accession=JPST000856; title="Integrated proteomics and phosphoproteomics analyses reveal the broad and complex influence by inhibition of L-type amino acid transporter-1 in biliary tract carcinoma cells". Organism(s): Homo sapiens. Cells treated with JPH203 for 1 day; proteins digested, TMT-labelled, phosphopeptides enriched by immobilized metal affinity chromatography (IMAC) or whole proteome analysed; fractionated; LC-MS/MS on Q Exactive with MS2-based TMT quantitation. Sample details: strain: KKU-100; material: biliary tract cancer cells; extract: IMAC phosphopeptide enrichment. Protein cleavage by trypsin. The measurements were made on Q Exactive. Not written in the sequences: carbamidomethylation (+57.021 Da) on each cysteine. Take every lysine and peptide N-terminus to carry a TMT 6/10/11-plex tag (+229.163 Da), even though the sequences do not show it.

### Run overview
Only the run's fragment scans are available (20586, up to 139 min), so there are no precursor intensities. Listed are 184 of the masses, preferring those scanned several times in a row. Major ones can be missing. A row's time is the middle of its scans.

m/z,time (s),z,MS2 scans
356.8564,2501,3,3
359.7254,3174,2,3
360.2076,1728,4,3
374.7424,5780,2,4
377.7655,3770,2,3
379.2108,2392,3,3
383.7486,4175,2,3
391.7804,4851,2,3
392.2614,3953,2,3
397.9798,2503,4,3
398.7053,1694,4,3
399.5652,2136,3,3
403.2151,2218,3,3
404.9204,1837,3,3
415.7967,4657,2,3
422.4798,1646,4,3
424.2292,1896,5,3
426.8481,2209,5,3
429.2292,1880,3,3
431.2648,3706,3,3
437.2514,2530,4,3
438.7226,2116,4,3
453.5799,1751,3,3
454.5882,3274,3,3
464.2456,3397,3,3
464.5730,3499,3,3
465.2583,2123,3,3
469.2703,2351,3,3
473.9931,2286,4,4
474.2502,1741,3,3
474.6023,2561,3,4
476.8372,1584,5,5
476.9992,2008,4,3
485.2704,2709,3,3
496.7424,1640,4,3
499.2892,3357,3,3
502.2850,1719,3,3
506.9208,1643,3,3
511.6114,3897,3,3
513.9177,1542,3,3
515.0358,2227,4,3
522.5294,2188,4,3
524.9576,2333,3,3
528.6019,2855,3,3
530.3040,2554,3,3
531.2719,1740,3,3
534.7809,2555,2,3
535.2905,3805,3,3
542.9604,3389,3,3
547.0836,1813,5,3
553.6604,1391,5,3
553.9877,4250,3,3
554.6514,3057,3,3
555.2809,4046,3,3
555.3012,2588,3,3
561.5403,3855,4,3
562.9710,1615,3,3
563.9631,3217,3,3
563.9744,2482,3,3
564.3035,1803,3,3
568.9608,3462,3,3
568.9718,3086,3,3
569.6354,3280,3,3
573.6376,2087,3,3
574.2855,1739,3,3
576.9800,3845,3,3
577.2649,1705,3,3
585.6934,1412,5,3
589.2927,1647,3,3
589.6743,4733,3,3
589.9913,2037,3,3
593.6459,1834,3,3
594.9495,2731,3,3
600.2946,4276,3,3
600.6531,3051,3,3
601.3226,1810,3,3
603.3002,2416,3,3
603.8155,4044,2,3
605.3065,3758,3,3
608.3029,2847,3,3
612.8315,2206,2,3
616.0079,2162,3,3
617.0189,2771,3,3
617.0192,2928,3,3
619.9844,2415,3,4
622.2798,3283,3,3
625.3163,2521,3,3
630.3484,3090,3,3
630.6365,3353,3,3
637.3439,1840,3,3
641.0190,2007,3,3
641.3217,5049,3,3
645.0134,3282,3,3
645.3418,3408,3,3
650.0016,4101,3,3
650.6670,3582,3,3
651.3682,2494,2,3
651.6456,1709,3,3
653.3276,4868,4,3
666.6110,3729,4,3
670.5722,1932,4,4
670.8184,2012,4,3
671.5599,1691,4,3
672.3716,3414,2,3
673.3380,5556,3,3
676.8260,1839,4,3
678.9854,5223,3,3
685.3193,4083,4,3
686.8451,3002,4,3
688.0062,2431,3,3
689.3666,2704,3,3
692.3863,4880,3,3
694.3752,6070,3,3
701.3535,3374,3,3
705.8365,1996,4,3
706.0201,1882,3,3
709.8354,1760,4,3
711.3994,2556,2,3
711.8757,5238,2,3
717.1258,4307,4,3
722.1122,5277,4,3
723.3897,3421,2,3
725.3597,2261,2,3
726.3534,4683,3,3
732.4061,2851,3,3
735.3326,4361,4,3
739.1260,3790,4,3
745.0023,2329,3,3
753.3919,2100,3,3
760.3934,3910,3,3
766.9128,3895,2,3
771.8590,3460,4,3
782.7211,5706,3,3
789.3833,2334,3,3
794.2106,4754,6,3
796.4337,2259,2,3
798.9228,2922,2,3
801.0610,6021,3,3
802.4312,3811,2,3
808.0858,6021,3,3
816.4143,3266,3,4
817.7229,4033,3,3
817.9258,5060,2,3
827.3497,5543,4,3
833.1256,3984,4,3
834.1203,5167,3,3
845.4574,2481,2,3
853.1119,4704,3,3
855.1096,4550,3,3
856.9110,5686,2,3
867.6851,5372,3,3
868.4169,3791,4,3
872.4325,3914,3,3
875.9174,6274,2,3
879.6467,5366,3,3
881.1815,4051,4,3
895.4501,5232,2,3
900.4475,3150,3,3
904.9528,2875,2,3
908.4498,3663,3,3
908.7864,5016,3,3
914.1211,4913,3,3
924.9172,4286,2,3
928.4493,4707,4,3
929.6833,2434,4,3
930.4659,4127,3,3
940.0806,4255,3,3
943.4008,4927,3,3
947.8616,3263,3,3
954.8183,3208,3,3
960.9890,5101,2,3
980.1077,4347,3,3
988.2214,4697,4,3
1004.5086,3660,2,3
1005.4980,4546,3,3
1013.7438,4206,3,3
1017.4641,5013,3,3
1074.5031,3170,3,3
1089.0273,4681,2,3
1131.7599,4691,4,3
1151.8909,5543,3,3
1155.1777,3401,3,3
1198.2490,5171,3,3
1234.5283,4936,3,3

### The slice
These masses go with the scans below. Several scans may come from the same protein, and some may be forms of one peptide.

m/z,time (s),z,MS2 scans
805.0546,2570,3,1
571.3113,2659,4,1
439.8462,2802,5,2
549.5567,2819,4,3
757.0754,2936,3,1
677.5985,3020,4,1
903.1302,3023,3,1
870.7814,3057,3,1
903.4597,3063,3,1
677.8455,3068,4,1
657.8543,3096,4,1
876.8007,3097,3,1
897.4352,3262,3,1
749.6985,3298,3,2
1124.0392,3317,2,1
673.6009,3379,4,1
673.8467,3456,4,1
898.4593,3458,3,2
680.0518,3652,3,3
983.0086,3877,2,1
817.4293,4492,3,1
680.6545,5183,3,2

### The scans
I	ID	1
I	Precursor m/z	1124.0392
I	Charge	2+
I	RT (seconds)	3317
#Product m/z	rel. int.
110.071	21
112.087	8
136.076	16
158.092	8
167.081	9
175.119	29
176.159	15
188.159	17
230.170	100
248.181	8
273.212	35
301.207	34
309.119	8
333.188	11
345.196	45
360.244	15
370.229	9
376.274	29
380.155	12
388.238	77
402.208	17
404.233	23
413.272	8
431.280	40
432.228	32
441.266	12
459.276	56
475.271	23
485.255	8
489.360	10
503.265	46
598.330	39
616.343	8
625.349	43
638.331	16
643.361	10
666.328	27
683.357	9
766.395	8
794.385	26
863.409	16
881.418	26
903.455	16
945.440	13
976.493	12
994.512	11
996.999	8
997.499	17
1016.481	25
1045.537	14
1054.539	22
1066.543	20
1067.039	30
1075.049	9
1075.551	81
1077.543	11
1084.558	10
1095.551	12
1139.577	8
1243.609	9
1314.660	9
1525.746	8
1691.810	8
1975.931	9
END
Matches:
1) DSAYQSITHYRPVS[+79.9663]ASR, 98%
Fragment ions:
110.071	imm(H)
112.087	imm(R-NH3)
136.076	imm(Y)
158.092	y1-NH3
175.119	y1
230.170	intact tag
333.188	y3
345.196	b1
402.208	y4-H3PO4
404.233	a2
432.228	b2
475.271	a3
485.255	b3-H2O
503.265	b3
598.330	y6-H3PO4
638.331	a4
666.328	b4
766.395	a5
794.385	b5
863.409	b6-H2O
881.418	b6
976.493	b7-H2O
1075.049	precursor-H3PO4 2+
1077.543	b8-H2O
1095.551	b8

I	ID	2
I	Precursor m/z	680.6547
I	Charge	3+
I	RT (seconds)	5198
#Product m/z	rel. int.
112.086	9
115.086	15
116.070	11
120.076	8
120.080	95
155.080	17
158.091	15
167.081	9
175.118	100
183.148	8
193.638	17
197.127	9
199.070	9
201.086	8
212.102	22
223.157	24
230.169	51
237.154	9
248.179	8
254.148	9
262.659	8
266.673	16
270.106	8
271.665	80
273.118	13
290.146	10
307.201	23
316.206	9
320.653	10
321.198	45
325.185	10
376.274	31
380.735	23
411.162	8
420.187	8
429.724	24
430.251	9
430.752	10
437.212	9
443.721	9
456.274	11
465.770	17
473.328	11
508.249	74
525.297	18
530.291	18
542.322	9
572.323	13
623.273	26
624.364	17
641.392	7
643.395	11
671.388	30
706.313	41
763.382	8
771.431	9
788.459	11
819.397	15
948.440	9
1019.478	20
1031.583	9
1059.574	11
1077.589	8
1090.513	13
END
Matches:
1) RSS[+79.9663]VFAAEIM[+15.9949]DAFDR, 98%
Fragment ions:
112.086	imm(R-NH3)
120.080	imm(F)
158.091	y1-NH3
175.118	y1
193.638	b1 2+
201.086	int AE
230.169	intact tag
237.154	b2 2+
271.665	b3-H3PO4 2+
273.118	y2-NH3
290.146	y2
320.653	b3 2+
321.198	b4-H3PO4 2+
420.187	y3-NH3
430.251	b6-H3PO4 2+
430.752	b6-H3PO4 2+ iso1
437.212	y3
443.721	b5 2+
456.274	b2-NH3
465.770	b7-H3PO4 2+
508.249	y4
530.291	b8-H3PO4 2+
542.322	b3-H3PO4
623.273	y5
641.392	b4-H3PO4
706.313	y6-CH4SO
788.459	b5-H3PO4
819.397	y7-CH4SO
948.440	y8-CH4SO
1019.478	y9-CH4SO
1059.574	b8-H3PO4
1090.513	y10-CH4SO

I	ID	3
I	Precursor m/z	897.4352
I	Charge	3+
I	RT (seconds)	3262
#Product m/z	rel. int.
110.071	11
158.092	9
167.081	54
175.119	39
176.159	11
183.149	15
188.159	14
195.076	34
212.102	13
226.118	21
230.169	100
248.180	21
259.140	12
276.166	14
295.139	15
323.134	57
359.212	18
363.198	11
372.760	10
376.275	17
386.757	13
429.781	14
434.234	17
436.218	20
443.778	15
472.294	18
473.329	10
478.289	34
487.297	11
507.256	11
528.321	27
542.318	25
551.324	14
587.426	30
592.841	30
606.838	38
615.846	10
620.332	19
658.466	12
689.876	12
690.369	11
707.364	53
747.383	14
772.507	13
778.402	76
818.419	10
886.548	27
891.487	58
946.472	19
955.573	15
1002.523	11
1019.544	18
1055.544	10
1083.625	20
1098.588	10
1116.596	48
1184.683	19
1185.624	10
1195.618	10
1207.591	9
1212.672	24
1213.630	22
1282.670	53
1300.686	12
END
Matches:
1) KANNS[+79.9663]QEPS[+79.9663]PQLASSVASTR, 99%
Fragment ions:
158.092	y1-NH3
175.119	y1
226.118	int PQ
230.169	intact tag
259.140	y2-NH3
276.166	y2
363.198	y3
386.757	b3 2+
434.234	y4
443.778	b4 2+
478.289	b5-H3PO4 2+
542.318	b6-H3PO4 2+
587.426	b1
606.838	b7-H3PO4 2+
620.332	y6
658.466	b2
707.364	y7
772.507	b3
778.402	y8
886.548	b4
891.487	y9
955.573	b5-H3PO4
1002.523	y10-NH3
1019.544	y10
1083.625	b6-H3PO4
1098.588	y11-H2O
1116.596	y11
1185.624	y12-H3PO4
1212.672	b7-H3PO4
1282.670	y13-H3PO4

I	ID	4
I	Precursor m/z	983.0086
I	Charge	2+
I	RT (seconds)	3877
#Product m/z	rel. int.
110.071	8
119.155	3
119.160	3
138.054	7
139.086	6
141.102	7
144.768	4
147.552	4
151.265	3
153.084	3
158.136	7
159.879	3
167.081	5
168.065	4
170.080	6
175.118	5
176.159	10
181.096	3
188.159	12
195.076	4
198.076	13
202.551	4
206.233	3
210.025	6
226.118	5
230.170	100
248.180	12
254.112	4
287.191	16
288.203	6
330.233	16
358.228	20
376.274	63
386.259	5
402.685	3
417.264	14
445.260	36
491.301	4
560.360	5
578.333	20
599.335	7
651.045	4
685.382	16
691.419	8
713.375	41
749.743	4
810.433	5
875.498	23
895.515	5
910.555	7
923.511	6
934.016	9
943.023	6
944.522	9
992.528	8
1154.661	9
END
Matches:
1) GASPGNPLS[+79.9663]PSLSDK, 99%
Fragment ions:
230.170	intact tag
287.191	b1
330.233	a2
358.228	b2
376.274	y1
417.264	a3
445.260	b3
491.301	y2
578.333	y3
599.335	b5
685.382	a6
691.419	y4
713.375	b6
810.433	b7
875.498	y6
895.515	a8
923.511	b8
934.016	precursor-H3PO4 2+
944.522	y7-H3PO4
992.528	b9-H3PO4
1154.661	y9-H3PO4

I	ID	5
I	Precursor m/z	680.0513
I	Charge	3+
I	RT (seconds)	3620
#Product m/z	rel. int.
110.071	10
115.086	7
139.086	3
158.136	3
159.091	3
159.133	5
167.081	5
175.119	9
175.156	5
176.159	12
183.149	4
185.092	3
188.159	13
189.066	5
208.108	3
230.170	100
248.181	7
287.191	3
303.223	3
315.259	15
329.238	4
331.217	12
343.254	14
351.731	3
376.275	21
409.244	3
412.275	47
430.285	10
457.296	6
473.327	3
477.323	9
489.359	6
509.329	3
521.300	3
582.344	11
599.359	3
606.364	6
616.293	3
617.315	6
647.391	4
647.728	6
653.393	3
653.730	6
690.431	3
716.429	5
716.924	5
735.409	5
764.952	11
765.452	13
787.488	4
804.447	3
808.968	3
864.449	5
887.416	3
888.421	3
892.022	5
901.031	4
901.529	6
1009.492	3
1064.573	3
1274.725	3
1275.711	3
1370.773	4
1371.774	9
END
Matches:
1) IS[+79.9663]PPIKEEETK, 99%
Fragment ions:
230.170	intact tag
315.259	a1
343.254	b1
376.275	y1
412.275	b2-H3PO4
477.323	y2
509.329	b3-H3PO4
606.364	y3
647.391	precursor-H3PO4 3+
647.728	precursor-H3PO4 3+ iso1
716.429	y8 2+
716.924	y8 2+ iso1
735.409	y4
764.952	y9 2+
765.452	y9 2+ iso1
864.449	y5

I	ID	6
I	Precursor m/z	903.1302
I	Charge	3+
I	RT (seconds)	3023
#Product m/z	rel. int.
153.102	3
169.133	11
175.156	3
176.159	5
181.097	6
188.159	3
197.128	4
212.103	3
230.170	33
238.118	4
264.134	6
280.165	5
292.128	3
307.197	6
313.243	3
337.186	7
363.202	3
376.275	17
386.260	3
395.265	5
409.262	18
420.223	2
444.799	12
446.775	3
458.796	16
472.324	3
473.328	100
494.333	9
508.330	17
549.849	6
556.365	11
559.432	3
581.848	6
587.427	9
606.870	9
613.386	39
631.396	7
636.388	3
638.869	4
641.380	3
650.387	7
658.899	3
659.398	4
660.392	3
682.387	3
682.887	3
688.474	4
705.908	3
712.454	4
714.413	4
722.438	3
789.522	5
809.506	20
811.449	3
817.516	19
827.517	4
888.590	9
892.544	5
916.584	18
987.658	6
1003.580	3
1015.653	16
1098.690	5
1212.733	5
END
Matches:
1) KTEVVM[+15.9949]NSQQT[+79.9663]PVGT[+79.9663]PK, 98%
Fragment ions:
169.133	int PV-CO
197.128	int PV
230.170	intact tag
307.197	y4-H3PO4 2+
376.275	y1
409.262	b3 2+
458.796	b4 2+
473.328	y2
508.330	b5 2+
556.365	y3-H3PO4
559.432	a1
581.848	b6 2+
587.427	b1
613.386	y4-H3PO4
638.869	b7 2+
682.387	b8 2+
682.887	b8 2+ iso1
688.474	b2
712.454	y5-H3PO4
789.522	a3
809.506	y6-H3PO4
817.516	b3
888.590	a4
916.584	b4
987.658	a5
1015.653	b5
1098.690	b6-CH4SO
1212.733	b7-CH4SO

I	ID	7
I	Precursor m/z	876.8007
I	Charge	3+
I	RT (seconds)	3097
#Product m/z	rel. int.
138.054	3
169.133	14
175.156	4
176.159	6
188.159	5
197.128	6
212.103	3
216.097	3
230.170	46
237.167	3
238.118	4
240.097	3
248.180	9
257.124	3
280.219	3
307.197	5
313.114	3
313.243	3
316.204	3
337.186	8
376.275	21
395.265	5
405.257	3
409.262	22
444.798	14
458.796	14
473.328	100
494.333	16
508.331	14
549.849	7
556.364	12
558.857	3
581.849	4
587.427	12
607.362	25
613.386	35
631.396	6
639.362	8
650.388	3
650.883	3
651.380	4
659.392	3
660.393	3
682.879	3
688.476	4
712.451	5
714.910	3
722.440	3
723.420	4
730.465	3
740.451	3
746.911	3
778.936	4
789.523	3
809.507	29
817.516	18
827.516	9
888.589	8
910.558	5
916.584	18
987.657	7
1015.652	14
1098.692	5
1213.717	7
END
Matches:
1) KTEVVM[+15.9949]NSQQTPVGT[+79.9663]PK with an M+1 precursor, 65%
2) KTEVVM[+15.9949]NSQQT[+79.9663]PVGTPK with an M+1 precursor, 20%
3) KTEVVM[+15.9949]N[+0.9840]S[+79.9663]QQTPVGTPK, 10%
Fragment ions, assuming the first:
169.133	int PV-CO
197.128	int PV
216.097	int SQ
230.170	intact tag
237.167	y2 2+
257.124	int QQ
307.197	y4-H3PO4 2+
376.275	y1
405.257	y6-H3PO4 2+
409.262	b3 2+
458.796	b4 2+
473.328	y2
508.331	b5 2+
556.364	y3-H3PO4
581.849	b6 2+
587.427	b1
613.386	y4-H3PO4
688.476	b2
712.451	y5-H3PO4
789.523	a3
809.507	y6-H3PO4
817.516	b3
888.589	a4
910.558	y7-H3PO4
916.584	b4
987.657	a5
1015.652	b5
1098.692	b6-CH4SO

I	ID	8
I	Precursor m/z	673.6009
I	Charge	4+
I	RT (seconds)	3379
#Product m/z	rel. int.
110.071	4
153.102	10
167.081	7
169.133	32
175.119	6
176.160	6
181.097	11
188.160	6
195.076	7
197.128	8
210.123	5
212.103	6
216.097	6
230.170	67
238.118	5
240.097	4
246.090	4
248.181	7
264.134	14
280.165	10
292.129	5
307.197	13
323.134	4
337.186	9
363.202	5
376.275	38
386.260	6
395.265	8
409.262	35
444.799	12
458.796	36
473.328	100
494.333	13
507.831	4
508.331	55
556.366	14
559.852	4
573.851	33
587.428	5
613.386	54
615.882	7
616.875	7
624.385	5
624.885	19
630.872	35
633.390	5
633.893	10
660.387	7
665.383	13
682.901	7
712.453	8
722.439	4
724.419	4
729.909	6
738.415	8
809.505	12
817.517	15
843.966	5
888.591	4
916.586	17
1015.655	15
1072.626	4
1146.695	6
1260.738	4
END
Compared with scan 6, this peptide measures about 15.99 Da lighter. Shared peaks include that scan's b3, b3 2+, b4, b4 2+, b5, b5 2+, y1 and y2. Shifted by that mass, divided by the ion's charge: scan 6's b6 2+ to 573.851, b7 2+ to 630.872.
Matches:
1) KTEVVMNSQQT[+79.9663]PVGT[+79.9663]PK, 80%
2) KTEVVMNS[+79.9663]QQTPVGT[+79.9663]PK, 15%
Fragment ions, assuming the first:
169.133	int PV-CO
197.128	int PV
216.097	int SQ
230.170	intact tag
246.090	int MN
307.197	y4-H3PO4 2+
376.275	y1
409.262	b3 2+
458.796	b4 2+
473.328	y2
508.331	b5 2+
556.366	y3-H3PO4
573.851	b6 2+
587.428	b1
613.386	y4-H3PO4
630.872	b7 2+
665.383	b8-H2O 2+
712.453	y5-H3PO4
729.909	b9-NH3 2+
738.415	b9 2+
809.505	y6-H3PO4
817.517	b3
843.966	b11-H3PO4 2+
888.591	a4
916.586	b4
1015.655	b5
1146.695	b6
1260.738	b7

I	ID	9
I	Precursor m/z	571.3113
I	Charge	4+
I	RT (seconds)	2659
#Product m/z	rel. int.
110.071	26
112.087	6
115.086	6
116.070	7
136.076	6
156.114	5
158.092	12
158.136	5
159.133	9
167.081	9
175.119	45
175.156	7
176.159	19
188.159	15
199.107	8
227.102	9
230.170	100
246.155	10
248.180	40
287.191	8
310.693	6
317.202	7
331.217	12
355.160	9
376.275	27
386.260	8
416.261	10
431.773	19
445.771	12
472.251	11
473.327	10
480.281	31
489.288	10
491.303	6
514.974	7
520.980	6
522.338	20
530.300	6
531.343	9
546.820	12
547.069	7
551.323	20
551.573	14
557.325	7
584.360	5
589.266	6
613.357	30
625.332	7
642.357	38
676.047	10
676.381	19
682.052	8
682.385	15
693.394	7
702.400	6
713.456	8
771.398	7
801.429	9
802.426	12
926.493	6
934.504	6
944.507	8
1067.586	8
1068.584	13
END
Matches:
1) SKSES[+79.9663]PKEPEQLR, 90%
Fragment ions:
112.087	imm(R-NH3)
158.092	y1-NH3
175.119	y1
230.170	intact tag
317.202	b1
355.160	int PEQ
416.261	y3
445.771	b4 2+
480.281	b5-H3PO4 2+
546.820	precursor-H3PO4 4+
547.069	precursor-H3PO4 4+ iso1
584.360	int PKE
613.357	y8 2+
625.332	y5-NH3
642.357	y5
771.398	y6

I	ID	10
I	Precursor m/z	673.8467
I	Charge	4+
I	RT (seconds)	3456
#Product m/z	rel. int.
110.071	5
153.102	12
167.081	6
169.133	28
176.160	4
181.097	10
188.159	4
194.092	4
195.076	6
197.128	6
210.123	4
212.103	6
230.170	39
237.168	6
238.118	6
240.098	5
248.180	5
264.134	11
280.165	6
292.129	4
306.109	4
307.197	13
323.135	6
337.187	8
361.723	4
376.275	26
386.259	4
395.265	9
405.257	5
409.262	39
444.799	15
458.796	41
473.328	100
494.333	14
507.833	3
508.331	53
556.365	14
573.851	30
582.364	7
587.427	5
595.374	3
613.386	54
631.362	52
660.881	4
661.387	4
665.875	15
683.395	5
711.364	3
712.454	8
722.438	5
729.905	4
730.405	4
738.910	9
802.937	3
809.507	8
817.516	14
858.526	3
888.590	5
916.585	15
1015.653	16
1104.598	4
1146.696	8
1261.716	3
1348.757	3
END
Matches:
1) KTEVVMNSQQT[+79.9663]PVGT[+79.9663]PK with an M+1 precursor, 80%
2) KTEVVMNS[+79.9663]QQTPVGT[+79.9663]PK with an M+1 precursor, 10%
Fragment ions, assuming the first:
169.133	int PV-CO
197.128	int PV
230.170	intact tag
237.168	y2 2+
307.197	y4-H3PO4 2+
376.275	y1
405.257	y6-H3PO4 2+
409.262	b3 2+
458.796	b4 2+
473.328	y2
508.331	b5 2+
556.365	y3-H3PO4
573.851	b6 2+
587.427	b1
613.386	y4-H3PO4
665.875	b8-NH3 2+
711.364	y4
712.454	y5-H3PO4
729.905	b9-NH3 2+
730.405	b9-NH3 2+ iso1
809.507	y6-H3PO4
817.516	b3
888.590	a4
916.585	b4
1015.653	b5
1146.696	b6

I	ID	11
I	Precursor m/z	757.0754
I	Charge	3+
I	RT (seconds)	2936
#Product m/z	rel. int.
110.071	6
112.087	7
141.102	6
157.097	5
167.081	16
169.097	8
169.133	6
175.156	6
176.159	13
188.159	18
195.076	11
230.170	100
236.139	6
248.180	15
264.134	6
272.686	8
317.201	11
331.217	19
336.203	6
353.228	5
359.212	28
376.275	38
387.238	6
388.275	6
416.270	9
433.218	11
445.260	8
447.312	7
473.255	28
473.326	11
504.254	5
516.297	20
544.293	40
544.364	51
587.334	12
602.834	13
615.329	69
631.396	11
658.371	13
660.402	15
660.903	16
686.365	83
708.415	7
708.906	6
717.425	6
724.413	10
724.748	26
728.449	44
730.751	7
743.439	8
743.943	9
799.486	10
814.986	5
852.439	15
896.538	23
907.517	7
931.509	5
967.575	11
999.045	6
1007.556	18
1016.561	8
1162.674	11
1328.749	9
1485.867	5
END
Matches:
1) ENAAAPS[+79.9663]PVRAPAPSPAK, 99%
Fragment ions:
112.087	imm(R-NH3)
141.102	int AP-CO
169.097	int AP
230.170	intact tag
272.686	y3 2+
331.217	a1
353.228	int PVR
359.212	b1
376.275	y1
445.260	a2
447.312	y2
473.255	b2
516.297	a3
544.293	b3
544.364	y3
587.334	a4
602.834	b10-H3PO4 2+
615.329	b4
631.396	y4
658.371	a5
660.402	y11 2+
660.903	y11 2+ iso1
686.365	b5
724.413	precursor-H3PO4 3+
728.449	y5
743.439	y13-H3PO4 2+
743.943	y13-H3PO4 2+ iso1
799.486	y6
852.439	b7-H3PO4
896.538	y7
967.575	y8
1485.867	y13-H3PO4

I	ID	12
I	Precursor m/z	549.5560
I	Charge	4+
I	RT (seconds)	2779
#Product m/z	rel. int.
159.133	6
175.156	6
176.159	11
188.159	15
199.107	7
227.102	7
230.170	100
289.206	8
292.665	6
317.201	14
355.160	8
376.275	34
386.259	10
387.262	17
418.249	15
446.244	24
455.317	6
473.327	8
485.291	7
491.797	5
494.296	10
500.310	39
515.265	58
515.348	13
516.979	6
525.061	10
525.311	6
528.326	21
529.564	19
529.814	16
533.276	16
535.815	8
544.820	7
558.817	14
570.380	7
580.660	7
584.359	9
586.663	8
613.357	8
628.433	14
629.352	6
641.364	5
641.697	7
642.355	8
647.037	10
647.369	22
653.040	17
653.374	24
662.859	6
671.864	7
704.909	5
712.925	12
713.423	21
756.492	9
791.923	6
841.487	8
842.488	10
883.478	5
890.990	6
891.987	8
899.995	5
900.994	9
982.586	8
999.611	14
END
Matches:
1) SES[+79.9663]PKEPEQLRK, 99%
Fragment ions:
230.170	intact tag
289.206	a1
317.201	b1
355.160	int PEQ
376.275	y1
387.262	y4 2+
418.249	a2
446.244	b2
485.291	b5-H3PO4 2+
491.797	y6-NH3 2+
500.310	y6 2+
515.265	b3-H3PO4
515.348	y2-NH3
525.061	precursor-H3PO4 4+
525.311	precursor-H3PO4 4+ iso1
528.326	y9 3+
584.359	int PKE
628.433	y3-NH3
662.859	b8-H3PO4 2+
756.492	y4-NH3
982.586	y6-NH3
999.611	y6

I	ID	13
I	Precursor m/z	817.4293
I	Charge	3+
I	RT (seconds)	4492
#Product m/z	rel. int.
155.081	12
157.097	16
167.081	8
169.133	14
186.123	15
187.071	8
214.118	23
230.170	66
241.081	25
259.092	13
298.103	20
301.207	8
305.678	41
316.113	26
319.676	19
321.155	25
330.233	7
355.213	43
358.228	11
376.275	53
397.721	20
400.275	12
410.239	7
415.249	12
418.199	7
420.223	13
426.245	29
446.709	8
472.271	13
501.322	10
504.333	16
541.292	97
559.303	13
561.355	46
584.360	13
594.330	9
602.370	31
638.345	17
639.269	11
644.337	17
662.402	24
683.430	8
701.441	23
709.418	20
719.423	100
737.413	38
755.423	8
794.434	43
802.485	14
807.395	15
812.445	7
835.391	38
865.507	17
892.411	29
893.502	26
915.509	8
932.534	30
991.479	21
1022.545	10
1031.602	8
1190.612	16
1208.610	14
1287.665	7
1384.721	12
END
Matches:
1) GAGGS[+79.9663]PVGVEEGLVNVGTGQK, 99%
Fragment ions:
157.097	int VG
186.123	int VN-CO
187.071	int EG
214.118	int VN
230.170	intact tag
241.081	int EE-H2O
259.092	int EE
298.103	int EEG-H2O
316.113	int EEG
330.233	a2
358.228	b2
376.275	y1
415.249	b3
472.271	b4
504.333	y2
541.292	b5-H3PO4
561.355	y3
638.345	b6-H3PO4
639.269	b5
662.402	y4
719.423	y5
737.413	b7-H3PO4
794.434	b8-H3PO4
807.395	a7
835.391	b7
892.411	b8
893.502	b9-H3PO4
915.509	y7-NH3
932.534	y7
991.479	b9
1022.545	b10-H3PO4
1031.602	y8
1208.610	b12-H3PO4

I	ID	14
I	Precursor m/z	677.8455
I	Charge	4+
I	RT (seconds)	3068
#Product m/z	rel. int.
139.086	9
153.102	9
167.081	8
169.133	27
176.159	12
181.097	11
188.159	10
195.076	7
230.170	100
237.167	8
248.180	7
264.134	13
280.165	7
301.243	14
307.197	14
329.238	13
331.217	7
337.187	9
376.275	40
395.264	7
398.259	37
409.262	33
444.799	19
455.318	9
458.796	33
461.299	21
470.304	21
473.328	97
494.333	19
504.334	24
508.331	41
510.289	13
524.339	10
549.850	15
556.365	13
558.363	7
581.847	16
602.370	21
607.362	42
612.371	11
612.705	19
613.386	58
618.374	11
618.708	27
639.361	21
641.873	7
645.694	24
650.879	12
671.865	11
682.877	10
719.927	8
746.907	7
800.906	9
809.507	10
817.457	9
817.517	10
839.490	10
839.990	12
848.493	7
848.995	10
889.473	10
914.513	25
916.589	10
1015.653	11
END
Matches:
1) KTEVVM[+15.9949]NSQQT[+79.9663]PVGT[+79.9663]PK with an M+1 precursor, 60%
Fragment ions:
230.170	intact tag
237.167	y2 2+
307.197	y4-H3PO4 2+
376.275	y1
409.262	b3 2+
455.318	y2-H2O
458.796	b4 2+
473.328	y2
508.331	b5 2+
556.365	y3-H3PO4
581.847	b6 2+
613.386	y4-H3PO4
809.507	y6-H3PO4
817.517	b3
889.473	y6-H2O
916.589	b4
1015.653	b5

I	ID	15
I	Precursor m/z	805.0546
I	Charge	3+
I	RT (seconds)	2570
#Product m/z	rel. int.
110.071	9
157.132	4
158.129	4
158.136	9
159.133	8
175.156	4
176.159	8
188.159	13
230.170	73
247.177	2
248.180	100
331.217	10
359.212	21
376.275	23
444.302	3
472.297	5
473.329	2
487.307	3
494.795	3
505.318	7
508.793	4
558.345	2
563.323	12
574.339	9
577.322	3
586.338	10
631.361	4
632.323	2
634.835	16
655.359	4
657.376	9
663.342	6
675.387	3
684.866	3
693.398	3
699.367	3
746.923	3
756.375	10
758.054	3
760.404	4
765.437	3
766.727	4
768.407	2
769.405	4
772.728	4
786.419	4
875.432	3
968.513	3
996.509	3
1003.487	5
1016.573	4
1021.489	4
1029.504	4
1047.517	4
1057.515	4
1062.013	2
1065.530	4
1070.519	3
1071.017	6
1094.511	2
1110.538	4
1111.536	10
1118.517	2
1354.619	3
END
Matches: unknown

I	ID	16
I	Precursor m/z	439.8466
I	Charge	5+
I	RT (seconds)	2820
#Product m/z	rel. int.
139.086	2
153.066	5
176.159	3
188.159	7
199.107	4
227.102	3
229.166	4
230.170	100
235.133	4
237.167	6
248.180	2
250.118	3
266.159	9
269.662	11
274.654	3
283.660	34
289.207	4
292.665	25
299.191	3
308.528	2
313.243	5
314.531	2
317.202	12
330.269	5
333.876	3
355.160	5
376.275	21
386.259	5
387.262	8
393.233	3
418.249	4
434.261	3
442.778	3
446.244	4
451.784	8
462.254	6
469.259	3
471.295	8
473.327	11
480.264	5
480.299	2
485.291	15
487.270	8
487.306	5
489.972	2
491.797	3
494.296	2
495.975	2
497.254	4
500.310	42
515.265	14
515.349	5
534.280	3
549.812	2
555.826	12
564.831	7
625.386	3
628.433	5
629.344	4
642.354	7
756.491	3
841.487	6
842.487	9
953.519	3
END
Same neutral mass as scan 12, in a different charge state. The peaks in common include that scan's b1, b2, y1, y4 2+ and y6 2+.
Matches:
1) SES[+79.9663]PKEPEQLRK, 99%
Fragment ions:
230.170	intact tag
289.207	a1
317.202	b1
333.876	y6 3+
355.160	int PEQ
376.275	y1
387.262	y4 2+
418.249	a2
442.778	y5-H2O 2+
446.244	b2
451.784	y5 2+
485.291	b5-H3PO4 2+
491.797	y6-NH3 2+
495.975	y8 3+
500.310	y6 2+
515.265	b3-H3PO4
515.349	y2-NH3
534.280	b5 2+
549.812	b6-H3PO4 2+
555.826	y7-H2O 2+
564.831	y7 2+
628.433	y3-NH3
756.491	y4-NH3

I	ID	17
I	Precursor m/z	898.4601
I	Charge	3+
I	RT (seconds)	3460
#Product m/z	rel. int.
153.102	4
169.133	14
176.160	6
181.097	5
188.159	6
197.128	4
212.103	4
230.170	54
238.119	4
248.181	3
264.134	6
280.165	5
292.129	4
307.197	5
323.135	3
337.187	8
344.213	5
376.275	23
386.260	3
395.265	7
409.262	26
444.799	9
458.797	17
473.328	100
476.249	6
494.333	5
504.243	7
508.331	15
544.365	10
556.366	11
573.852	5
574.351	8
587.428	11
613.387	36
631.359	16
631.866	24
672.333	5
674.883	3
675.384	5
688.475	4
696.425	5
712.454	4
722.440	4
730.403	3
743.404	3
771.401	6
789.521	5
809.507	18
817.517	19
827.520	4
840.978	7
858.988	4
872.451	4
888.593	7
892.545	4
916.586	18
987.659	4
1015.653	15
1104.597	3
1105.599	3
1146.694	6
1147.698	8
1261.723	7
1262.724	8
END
Matches:
1) KTEVVMNSQQT[+79.9663]PVGT[+79.9663]PK with an M+2 precursor, 80%
2) KTEVVMNS[+79.9663]QQTPVGT[+79.9663]PK with an M+2 precursor, 10%
Fragment ions, assuming the first:
169.133	int PV-CO
197.128	int PV
230.170	intact tag
307.197	y4-H3PO4 2+
376.275	y1
409.262	b3 2+
458.797	b4 2+
473.328	y2
508.331	b5 2+
556.366	y3-H3PO4
573.852	b6 2+
574.351	b6 2+ iso1
587.428	b1
613.387	y4-H3PO4
688.475	b2
712.454	y5-H3PO4
789.521	a3
809.507	y6-H3PO4
817.517	b3
888.593	a4
916.586	b4
987.659	a5
1015.653	b5
1146.694	b6
1147.698	b6 iso1

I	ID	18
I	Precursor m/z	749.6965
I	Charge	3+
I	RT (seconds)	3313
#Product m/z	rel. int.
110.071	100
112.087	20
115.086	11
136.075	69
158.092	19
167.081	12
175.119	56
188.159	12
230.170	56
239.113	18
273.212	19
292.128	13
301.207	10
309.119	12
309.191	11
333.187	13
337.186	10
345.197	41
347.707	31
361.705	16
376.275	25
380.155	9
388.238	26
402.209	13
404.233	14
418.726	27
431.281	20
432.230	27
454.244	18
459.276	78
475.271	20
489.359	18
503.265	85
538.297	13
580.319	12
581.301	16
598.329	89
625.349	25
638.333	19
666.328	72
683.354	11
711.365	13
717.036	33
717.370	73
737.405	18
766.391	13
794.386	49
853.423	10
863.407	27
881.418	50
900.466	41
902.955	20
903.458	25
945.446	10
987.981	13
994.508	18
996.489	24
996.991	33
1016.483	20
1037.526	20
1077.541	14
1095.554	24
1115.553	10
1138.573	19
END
The same neutral mass as scan 1, in a different charge state and at about the same time. The peaks in common include scan 1's b2, b3, b4, b5, b6, b8, y1 and y3.
Matches:
1) DSAYQSITHYRPVS[+79.9663]ASR, 98%
Fragment ions:
110.071	imm(H)
112.087	imm(R-NH3)
136.075	imm(Y)
158.092	y1-NH3
175.119	y1
230.170	intact tag
239.113	int TH
292.128	int YQ
333.187	y3
345.197	b1
402.209	y4-H3PO4
404.233	a2
432.230	b2
475.271	a3
503.265	b3
598.329	y6-H3PO4
638.333	a4
666.328	b4
717.036	precursor-H3PO4 3+
717.370	precursor-H3PO4 3+ iso1
766.391	a5
794.386	b5
853.423	a6
863.407	b6-H2O
881.418	b6
902.955	y16-H3PO4 2+
903.458	y16-H3PO4 2+ iso1
994.508	b7
1077.541	b8-H2O
1095.554	b8

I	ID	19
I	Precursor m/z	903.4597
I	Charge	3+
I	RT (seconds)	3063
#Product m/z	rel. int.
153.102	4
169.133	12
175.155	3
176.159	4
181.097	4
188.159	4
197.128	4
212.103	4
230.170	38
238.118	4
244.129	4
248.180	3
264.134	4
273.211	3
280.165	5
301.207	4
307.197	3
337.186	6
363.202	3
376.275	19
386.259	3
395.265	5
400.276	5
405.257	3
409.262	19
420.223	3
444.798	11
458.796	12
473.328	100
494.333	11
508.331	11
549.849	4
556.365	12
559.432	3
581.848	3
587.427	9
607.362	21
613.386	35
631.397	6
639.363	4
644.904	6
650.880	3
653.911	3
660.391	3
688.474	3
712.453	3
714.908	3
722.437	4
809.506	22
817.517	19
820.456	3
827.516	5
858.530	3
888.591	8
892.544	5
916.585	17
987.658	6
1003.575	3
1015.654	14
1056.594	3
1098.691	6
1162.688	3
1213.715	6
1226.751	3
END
Matches:
1) KTEVVM[+15.9949]NSQQT[+79.9663]PVGT[+79.9663]PK with an M+1 precursor, 90%
2) KTEVVM[+15.9949]NS[+79.9663]QQTPVGT[+79.9663]PK with an M+1 precursor, 10%
Fragment ions, assuming the first:
169.133	int PV-CO
197.128	int PV
230.170	intact tag
307.197	y4-H3PO4 2+
376.275	y1
405.257	y6-H3PO4 2+
409.262	b3 2+
458.796	b4 2+
473.328	y2
508.331	b5 2+
556.365	y3-H3PO4
559.432	a1
581.848	b6 2+
587.427	b1
613.386	y4-H3PO4
688.474	b2
712.453	y5-H3PO4
809.506	y6-H3PO4
817.517	b3
888.591	a4
916.585	b4
987.658	a5
1015.654	b5
1098.691	b6-CH4SO
1162.688	b6

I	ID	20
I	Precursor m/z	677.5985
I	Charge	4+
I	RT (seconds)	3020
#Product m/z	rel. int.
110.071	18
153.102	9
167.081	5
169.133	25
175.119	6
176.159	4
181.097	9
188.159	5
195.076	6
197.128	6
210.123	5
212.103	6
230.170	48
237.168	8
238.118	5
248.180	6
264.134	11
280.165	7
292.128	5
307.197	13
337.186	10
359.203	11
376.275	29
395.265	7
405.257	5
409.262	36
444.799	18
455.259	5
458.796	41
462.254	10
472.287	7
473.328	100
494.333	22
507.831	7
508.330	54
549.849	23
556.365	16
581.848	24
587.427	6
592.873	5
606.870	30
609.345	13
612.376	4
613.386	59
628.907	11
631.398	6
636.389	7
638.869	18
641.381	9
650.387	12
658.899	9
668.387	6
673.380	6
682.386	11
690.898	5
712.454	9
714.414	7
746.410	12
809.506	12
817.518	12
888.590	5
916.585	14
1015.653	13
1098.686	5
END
The same neutral mass as scan 6, in a different charge state and at about the same time. The peaks in common include that scan's b4 2+, b5, b5 2+, b6 2+, b7 2+, b8 2+, y1 and y2.
Matches:
1) KTEVVM[+15.9949]NSQQT[+79.9663]PVGT[+79.9663]PK, 98%
Fragment ions:
169.133	int PV-CO
197.128	int PV
230.170	intact tag
237.168	y2 2+
307.197	y4-H3PO4 2+
376.275	y1
405.257	y6-H3PO4 2+
409.262	b3 2+
458.796	b4 2+
473.328	y2
508.330	b5 2+
556.365	y3-H3PO4
581.848	b6 2+
587.427	b1
613.386	y4-H3PO4
638.869	b7 2+
673.380	b8-H2O 2+
682.386	b8 2+
712.454	y5-H3PO4
746.410	b9 2+
809.506	y6-H3PO4
817.518	b3
888.590	a4
916.585	b4
1015.653	b5
1098.686	b6-CH4SO

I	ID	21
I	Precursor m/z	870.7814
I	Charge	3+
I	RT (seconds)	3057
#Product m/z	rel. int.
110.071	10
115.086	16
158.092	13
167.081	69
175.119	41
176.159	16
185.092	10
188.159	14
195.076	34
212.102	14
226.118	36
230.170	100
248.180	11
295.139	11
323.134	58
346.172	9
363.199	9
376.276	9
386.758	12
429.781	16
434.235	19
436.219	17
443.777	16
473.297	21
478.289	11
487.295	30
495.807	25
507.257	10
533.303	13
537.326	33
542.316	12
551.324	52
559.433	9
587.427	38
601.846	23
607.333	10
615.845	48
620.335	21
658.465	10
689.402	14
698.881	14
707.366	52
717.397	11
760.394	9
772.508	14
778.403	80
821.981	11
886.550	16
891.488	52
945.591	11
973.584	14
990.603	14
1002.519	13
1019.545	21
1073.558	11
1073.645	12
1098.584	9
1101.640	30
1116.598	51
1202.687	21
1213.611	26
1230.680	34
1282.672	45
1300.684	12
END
Relative to scan 3, this peptide measures about 79.96 Da lighter. Shared peaks include scan 3's y3, y4, y6, y7, y8, y9, y10 and y11.
Matches:
1) KANNSQEPS[+79.9663]PQLASSVASTR, 99%
Fragment ions:
158.092	y1-NH3
175.119	y1
226.118	int PQ
230.170	intact tag
346.172	y3-NH3
363.199	y3
386.758	b3 2+
434.235	y4
443.777	b4 2+
478.289	b5-H2O 2+
487.295	b5 2+
533.303	y5
542.316	b6-H2O 2+
551.324	b6 2+
559.433	a1
587.427	b1
607.333	b7-NH3 2+
615.845	b7 2+
620.335	y6
658.465	b2
698.881	b9-H3PO4 2+
707.366	y7
760.394	y8-H2O
772.508	b3
778.403	y8
886.550	b4
891.488	y9
945.591	a5
973.584	b5
1002.519	y10-NH3
1019.545	y10
1073.645	a6
1098.584	y11-H2O
1101.640	b6
1116.598	y11
1202.687	a7
1230.680	b7
1282.672	y13-H3PO4

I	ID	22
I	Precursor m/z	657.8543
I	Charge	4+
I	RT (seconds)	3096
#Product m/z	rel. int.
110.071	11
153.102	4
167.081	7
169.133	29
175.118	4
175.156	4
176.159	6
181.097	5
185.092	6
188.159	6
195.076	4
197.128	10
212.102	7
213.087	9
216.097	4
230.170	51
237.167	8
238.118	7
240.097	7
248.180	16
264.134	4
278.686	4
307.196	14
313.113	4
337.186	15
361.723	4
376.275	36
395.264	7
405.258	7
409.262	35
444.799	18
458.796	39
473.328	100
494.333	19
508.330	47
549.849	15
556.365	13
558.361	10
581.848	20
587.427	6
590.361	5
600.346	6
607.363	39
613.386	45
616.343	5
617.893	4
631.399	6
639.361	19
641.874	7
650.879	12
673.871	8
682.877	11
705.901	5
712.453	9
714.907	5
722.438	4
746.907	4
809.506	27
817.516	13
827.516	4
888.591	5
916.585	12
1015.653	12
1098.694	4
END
Matches:
1) KTEVVM[+15.9949]NSQQTPVGT[+79.9663]PK with an M+1 precursor, 90%
Fragment ions:
169.133	int PV-CO
197.128	int PV
216.097	int SQ
230.170	intact tag
237.167	y2 2+
278.686	y3-H3PO4 2+
307.196	y4-H3PO4 2+
376.275	y1
405.258	y6-H3PO4 2+
409.262	b3 2+
458.796	b4 2+
473.328	y2
508.330	b5 2+
556.365	y3-H3PO4
581.848	b6 2+
587.427	b1
613.386	y4-H3PO4
673.871	b8-NH3 2+
712.453	y5-H3PO4
809.506	y6-H3PO4
817.516	b3
888.591	a4
916.585	b4
1015.653	b5
1098.694	b6-CH4SO

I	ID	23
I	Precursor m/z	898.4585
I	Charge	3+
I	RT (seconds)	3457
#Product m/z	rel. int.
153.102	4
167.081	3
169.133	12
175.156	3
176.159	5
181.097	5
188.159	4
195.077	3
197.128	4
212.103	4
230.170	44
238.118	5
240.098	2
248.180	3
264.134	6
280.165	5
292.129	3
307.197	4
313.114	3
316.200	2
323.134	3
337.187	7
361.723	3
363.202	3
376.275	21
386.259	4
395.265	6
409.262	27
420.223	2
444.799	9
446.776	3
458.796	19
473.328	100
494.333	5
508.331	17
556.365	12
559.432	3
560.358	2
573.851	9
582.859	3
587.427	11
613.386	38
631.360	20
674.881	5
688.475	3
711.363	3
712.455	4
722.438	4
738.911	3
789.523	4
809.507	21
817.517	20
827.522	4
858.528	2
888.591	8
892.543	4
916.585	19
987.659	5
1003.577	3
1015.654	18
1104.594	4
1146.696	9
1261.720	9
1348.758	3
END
Matches:
1) KTEVVMN[+0.9840]S[+79.9663]QQTPVGT[+79.9663]PK with an M+1 precursor, 85%
Fragment ions:
169.133	int PV-CO
197.128	int PV
230.170	intact tag
307.197	y4-H3PO4 2+
376.275	y1
409.262	b3 2+
458.796	b4 2+
473.328	y2
508.331	b5 2+
556.365	y3-H3PO4
559.432	a1
573.851	b6 2+
587.427	b1
613.386	y4-H3PO4
631.360	b7 2+
688.475	b2
711.363	y4
712.455	y5-H3PO4
789.523	a3
809.507	y6-H3PO4
817.517	b3
888.591	a4
916.585	b4
987.659	a5
1015.654	b5
1146.696	b6
1261.720	b7

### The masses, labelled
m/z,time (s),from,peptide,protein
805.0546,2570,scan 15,not assigned,-
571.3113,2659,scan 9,SKSES[+79.9663]PKEPEQLR,HNRNPA1 (or a close relative)
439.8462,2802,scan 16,SES[+79.9663]PKEPEQLRK,HNRNPA1 (or a close relative)
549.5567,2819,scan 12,SES[+79.9663]PKEPEQLRK,HNRNPA1 (or a close relative)
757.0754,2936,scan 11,ENAAAPS[+79.9663]PVRAPAPSPAK,PALM
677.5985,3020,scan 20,KTEVVM[+15.9949]NSQQT[+79.9663]PVGT[+79.9663]PK,PALM
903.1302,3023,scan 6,KTEVVM[+15.9949]NSQQT[+79.9663]PVGT[+79.9663]PK,PALM
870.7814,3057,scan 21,KANNSQEPS[+79.9663]PQLASSVASTR,PDLIM5
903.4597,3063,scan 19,KTEVVM[+15.9949]NSQQT[+79.9663]PVGT[+79.9663]PK with an M+1 precursor (site uncertain),PALM
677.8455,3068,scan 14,KTEVVM[+15.9949]NSQQT[+79.9663]PVGT[+79.9663]PK with an M+1 precursor (uncertain),"PALM, if the peptide is right"
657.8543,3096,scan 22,KTEVVM[+15.9949]NSQQTPVGT[+79.9663]PK with an M+1 precursor,PALM
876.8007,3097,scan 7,KTEVVM[+15.9949]NSQQTPVGT[+79.9663]PK with an M+1 precursor (modification uncertain),PALM
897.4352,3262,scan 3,KANNS[+79.9663]QEPS[+79.9663]PQLASSVASTR,PDLIM5
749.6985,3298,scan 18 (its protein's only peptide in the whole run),DSAYQSITHYRPVS[+79.9663]ASR,EMD (rests on one peptide)
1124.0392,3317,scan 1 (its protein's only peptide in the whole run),DSAYQSITHYRPVS[+79.9663]ASR,EMD (rests on one peptide)
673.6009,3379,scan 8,KTEVVMNSQQT[+79.9663]PVGT[+79.9663]PK (site uncertain),PALM
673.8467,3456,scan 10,KTEVVMNSQQT[+79.9663]PVGT[+79.9663]PK with an M+1 precursor (site uncertain),PALM
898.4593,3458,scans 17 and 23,KTEVVMN[+0.9840]S[+79.9663]QQTPVGT[+79.9663]PK with an M+1 precursor,PALM
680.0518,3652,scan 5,IS[+79.9663]PPIKEEETK,ZC3H14
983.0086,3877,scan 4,GASPGNPLS[+79.9663]PSLSDK,RAI1
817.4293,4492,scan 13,GAGGS[+79.9663]PVGVEEGLVNVGTGQK,RAI1
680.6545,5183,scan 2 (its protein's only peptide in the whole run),RSS[+79.9663]VFAAEIM[+15.9949]DAFDR,BOK (rests on one peptide)

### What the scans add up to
- Scans 4 and 13: 2 peptides of Retinoic acid-induced protein 1 (RAI1, Q7Z5J4). These scans cover residues 1350-1364 and 1370-1390 of its 1906 residues.
- Scans 6, 7, 8, 10, 11, 17, 19, 20, 22 and 23: 2 peptides of Paralemmin-1 (PALM, O75781). These scans cover residues 110-127 and 131-147 of its 387 residues. Scan 14 may belong here too.
- Scans 9, 12 and 16: 2 peptides of Heterogeneous nuclear ribonucleoprotein A1 (HNRNPA1, P09651). These scans cover residues 2-15 of its 372 residues. Each could also come from a close relative.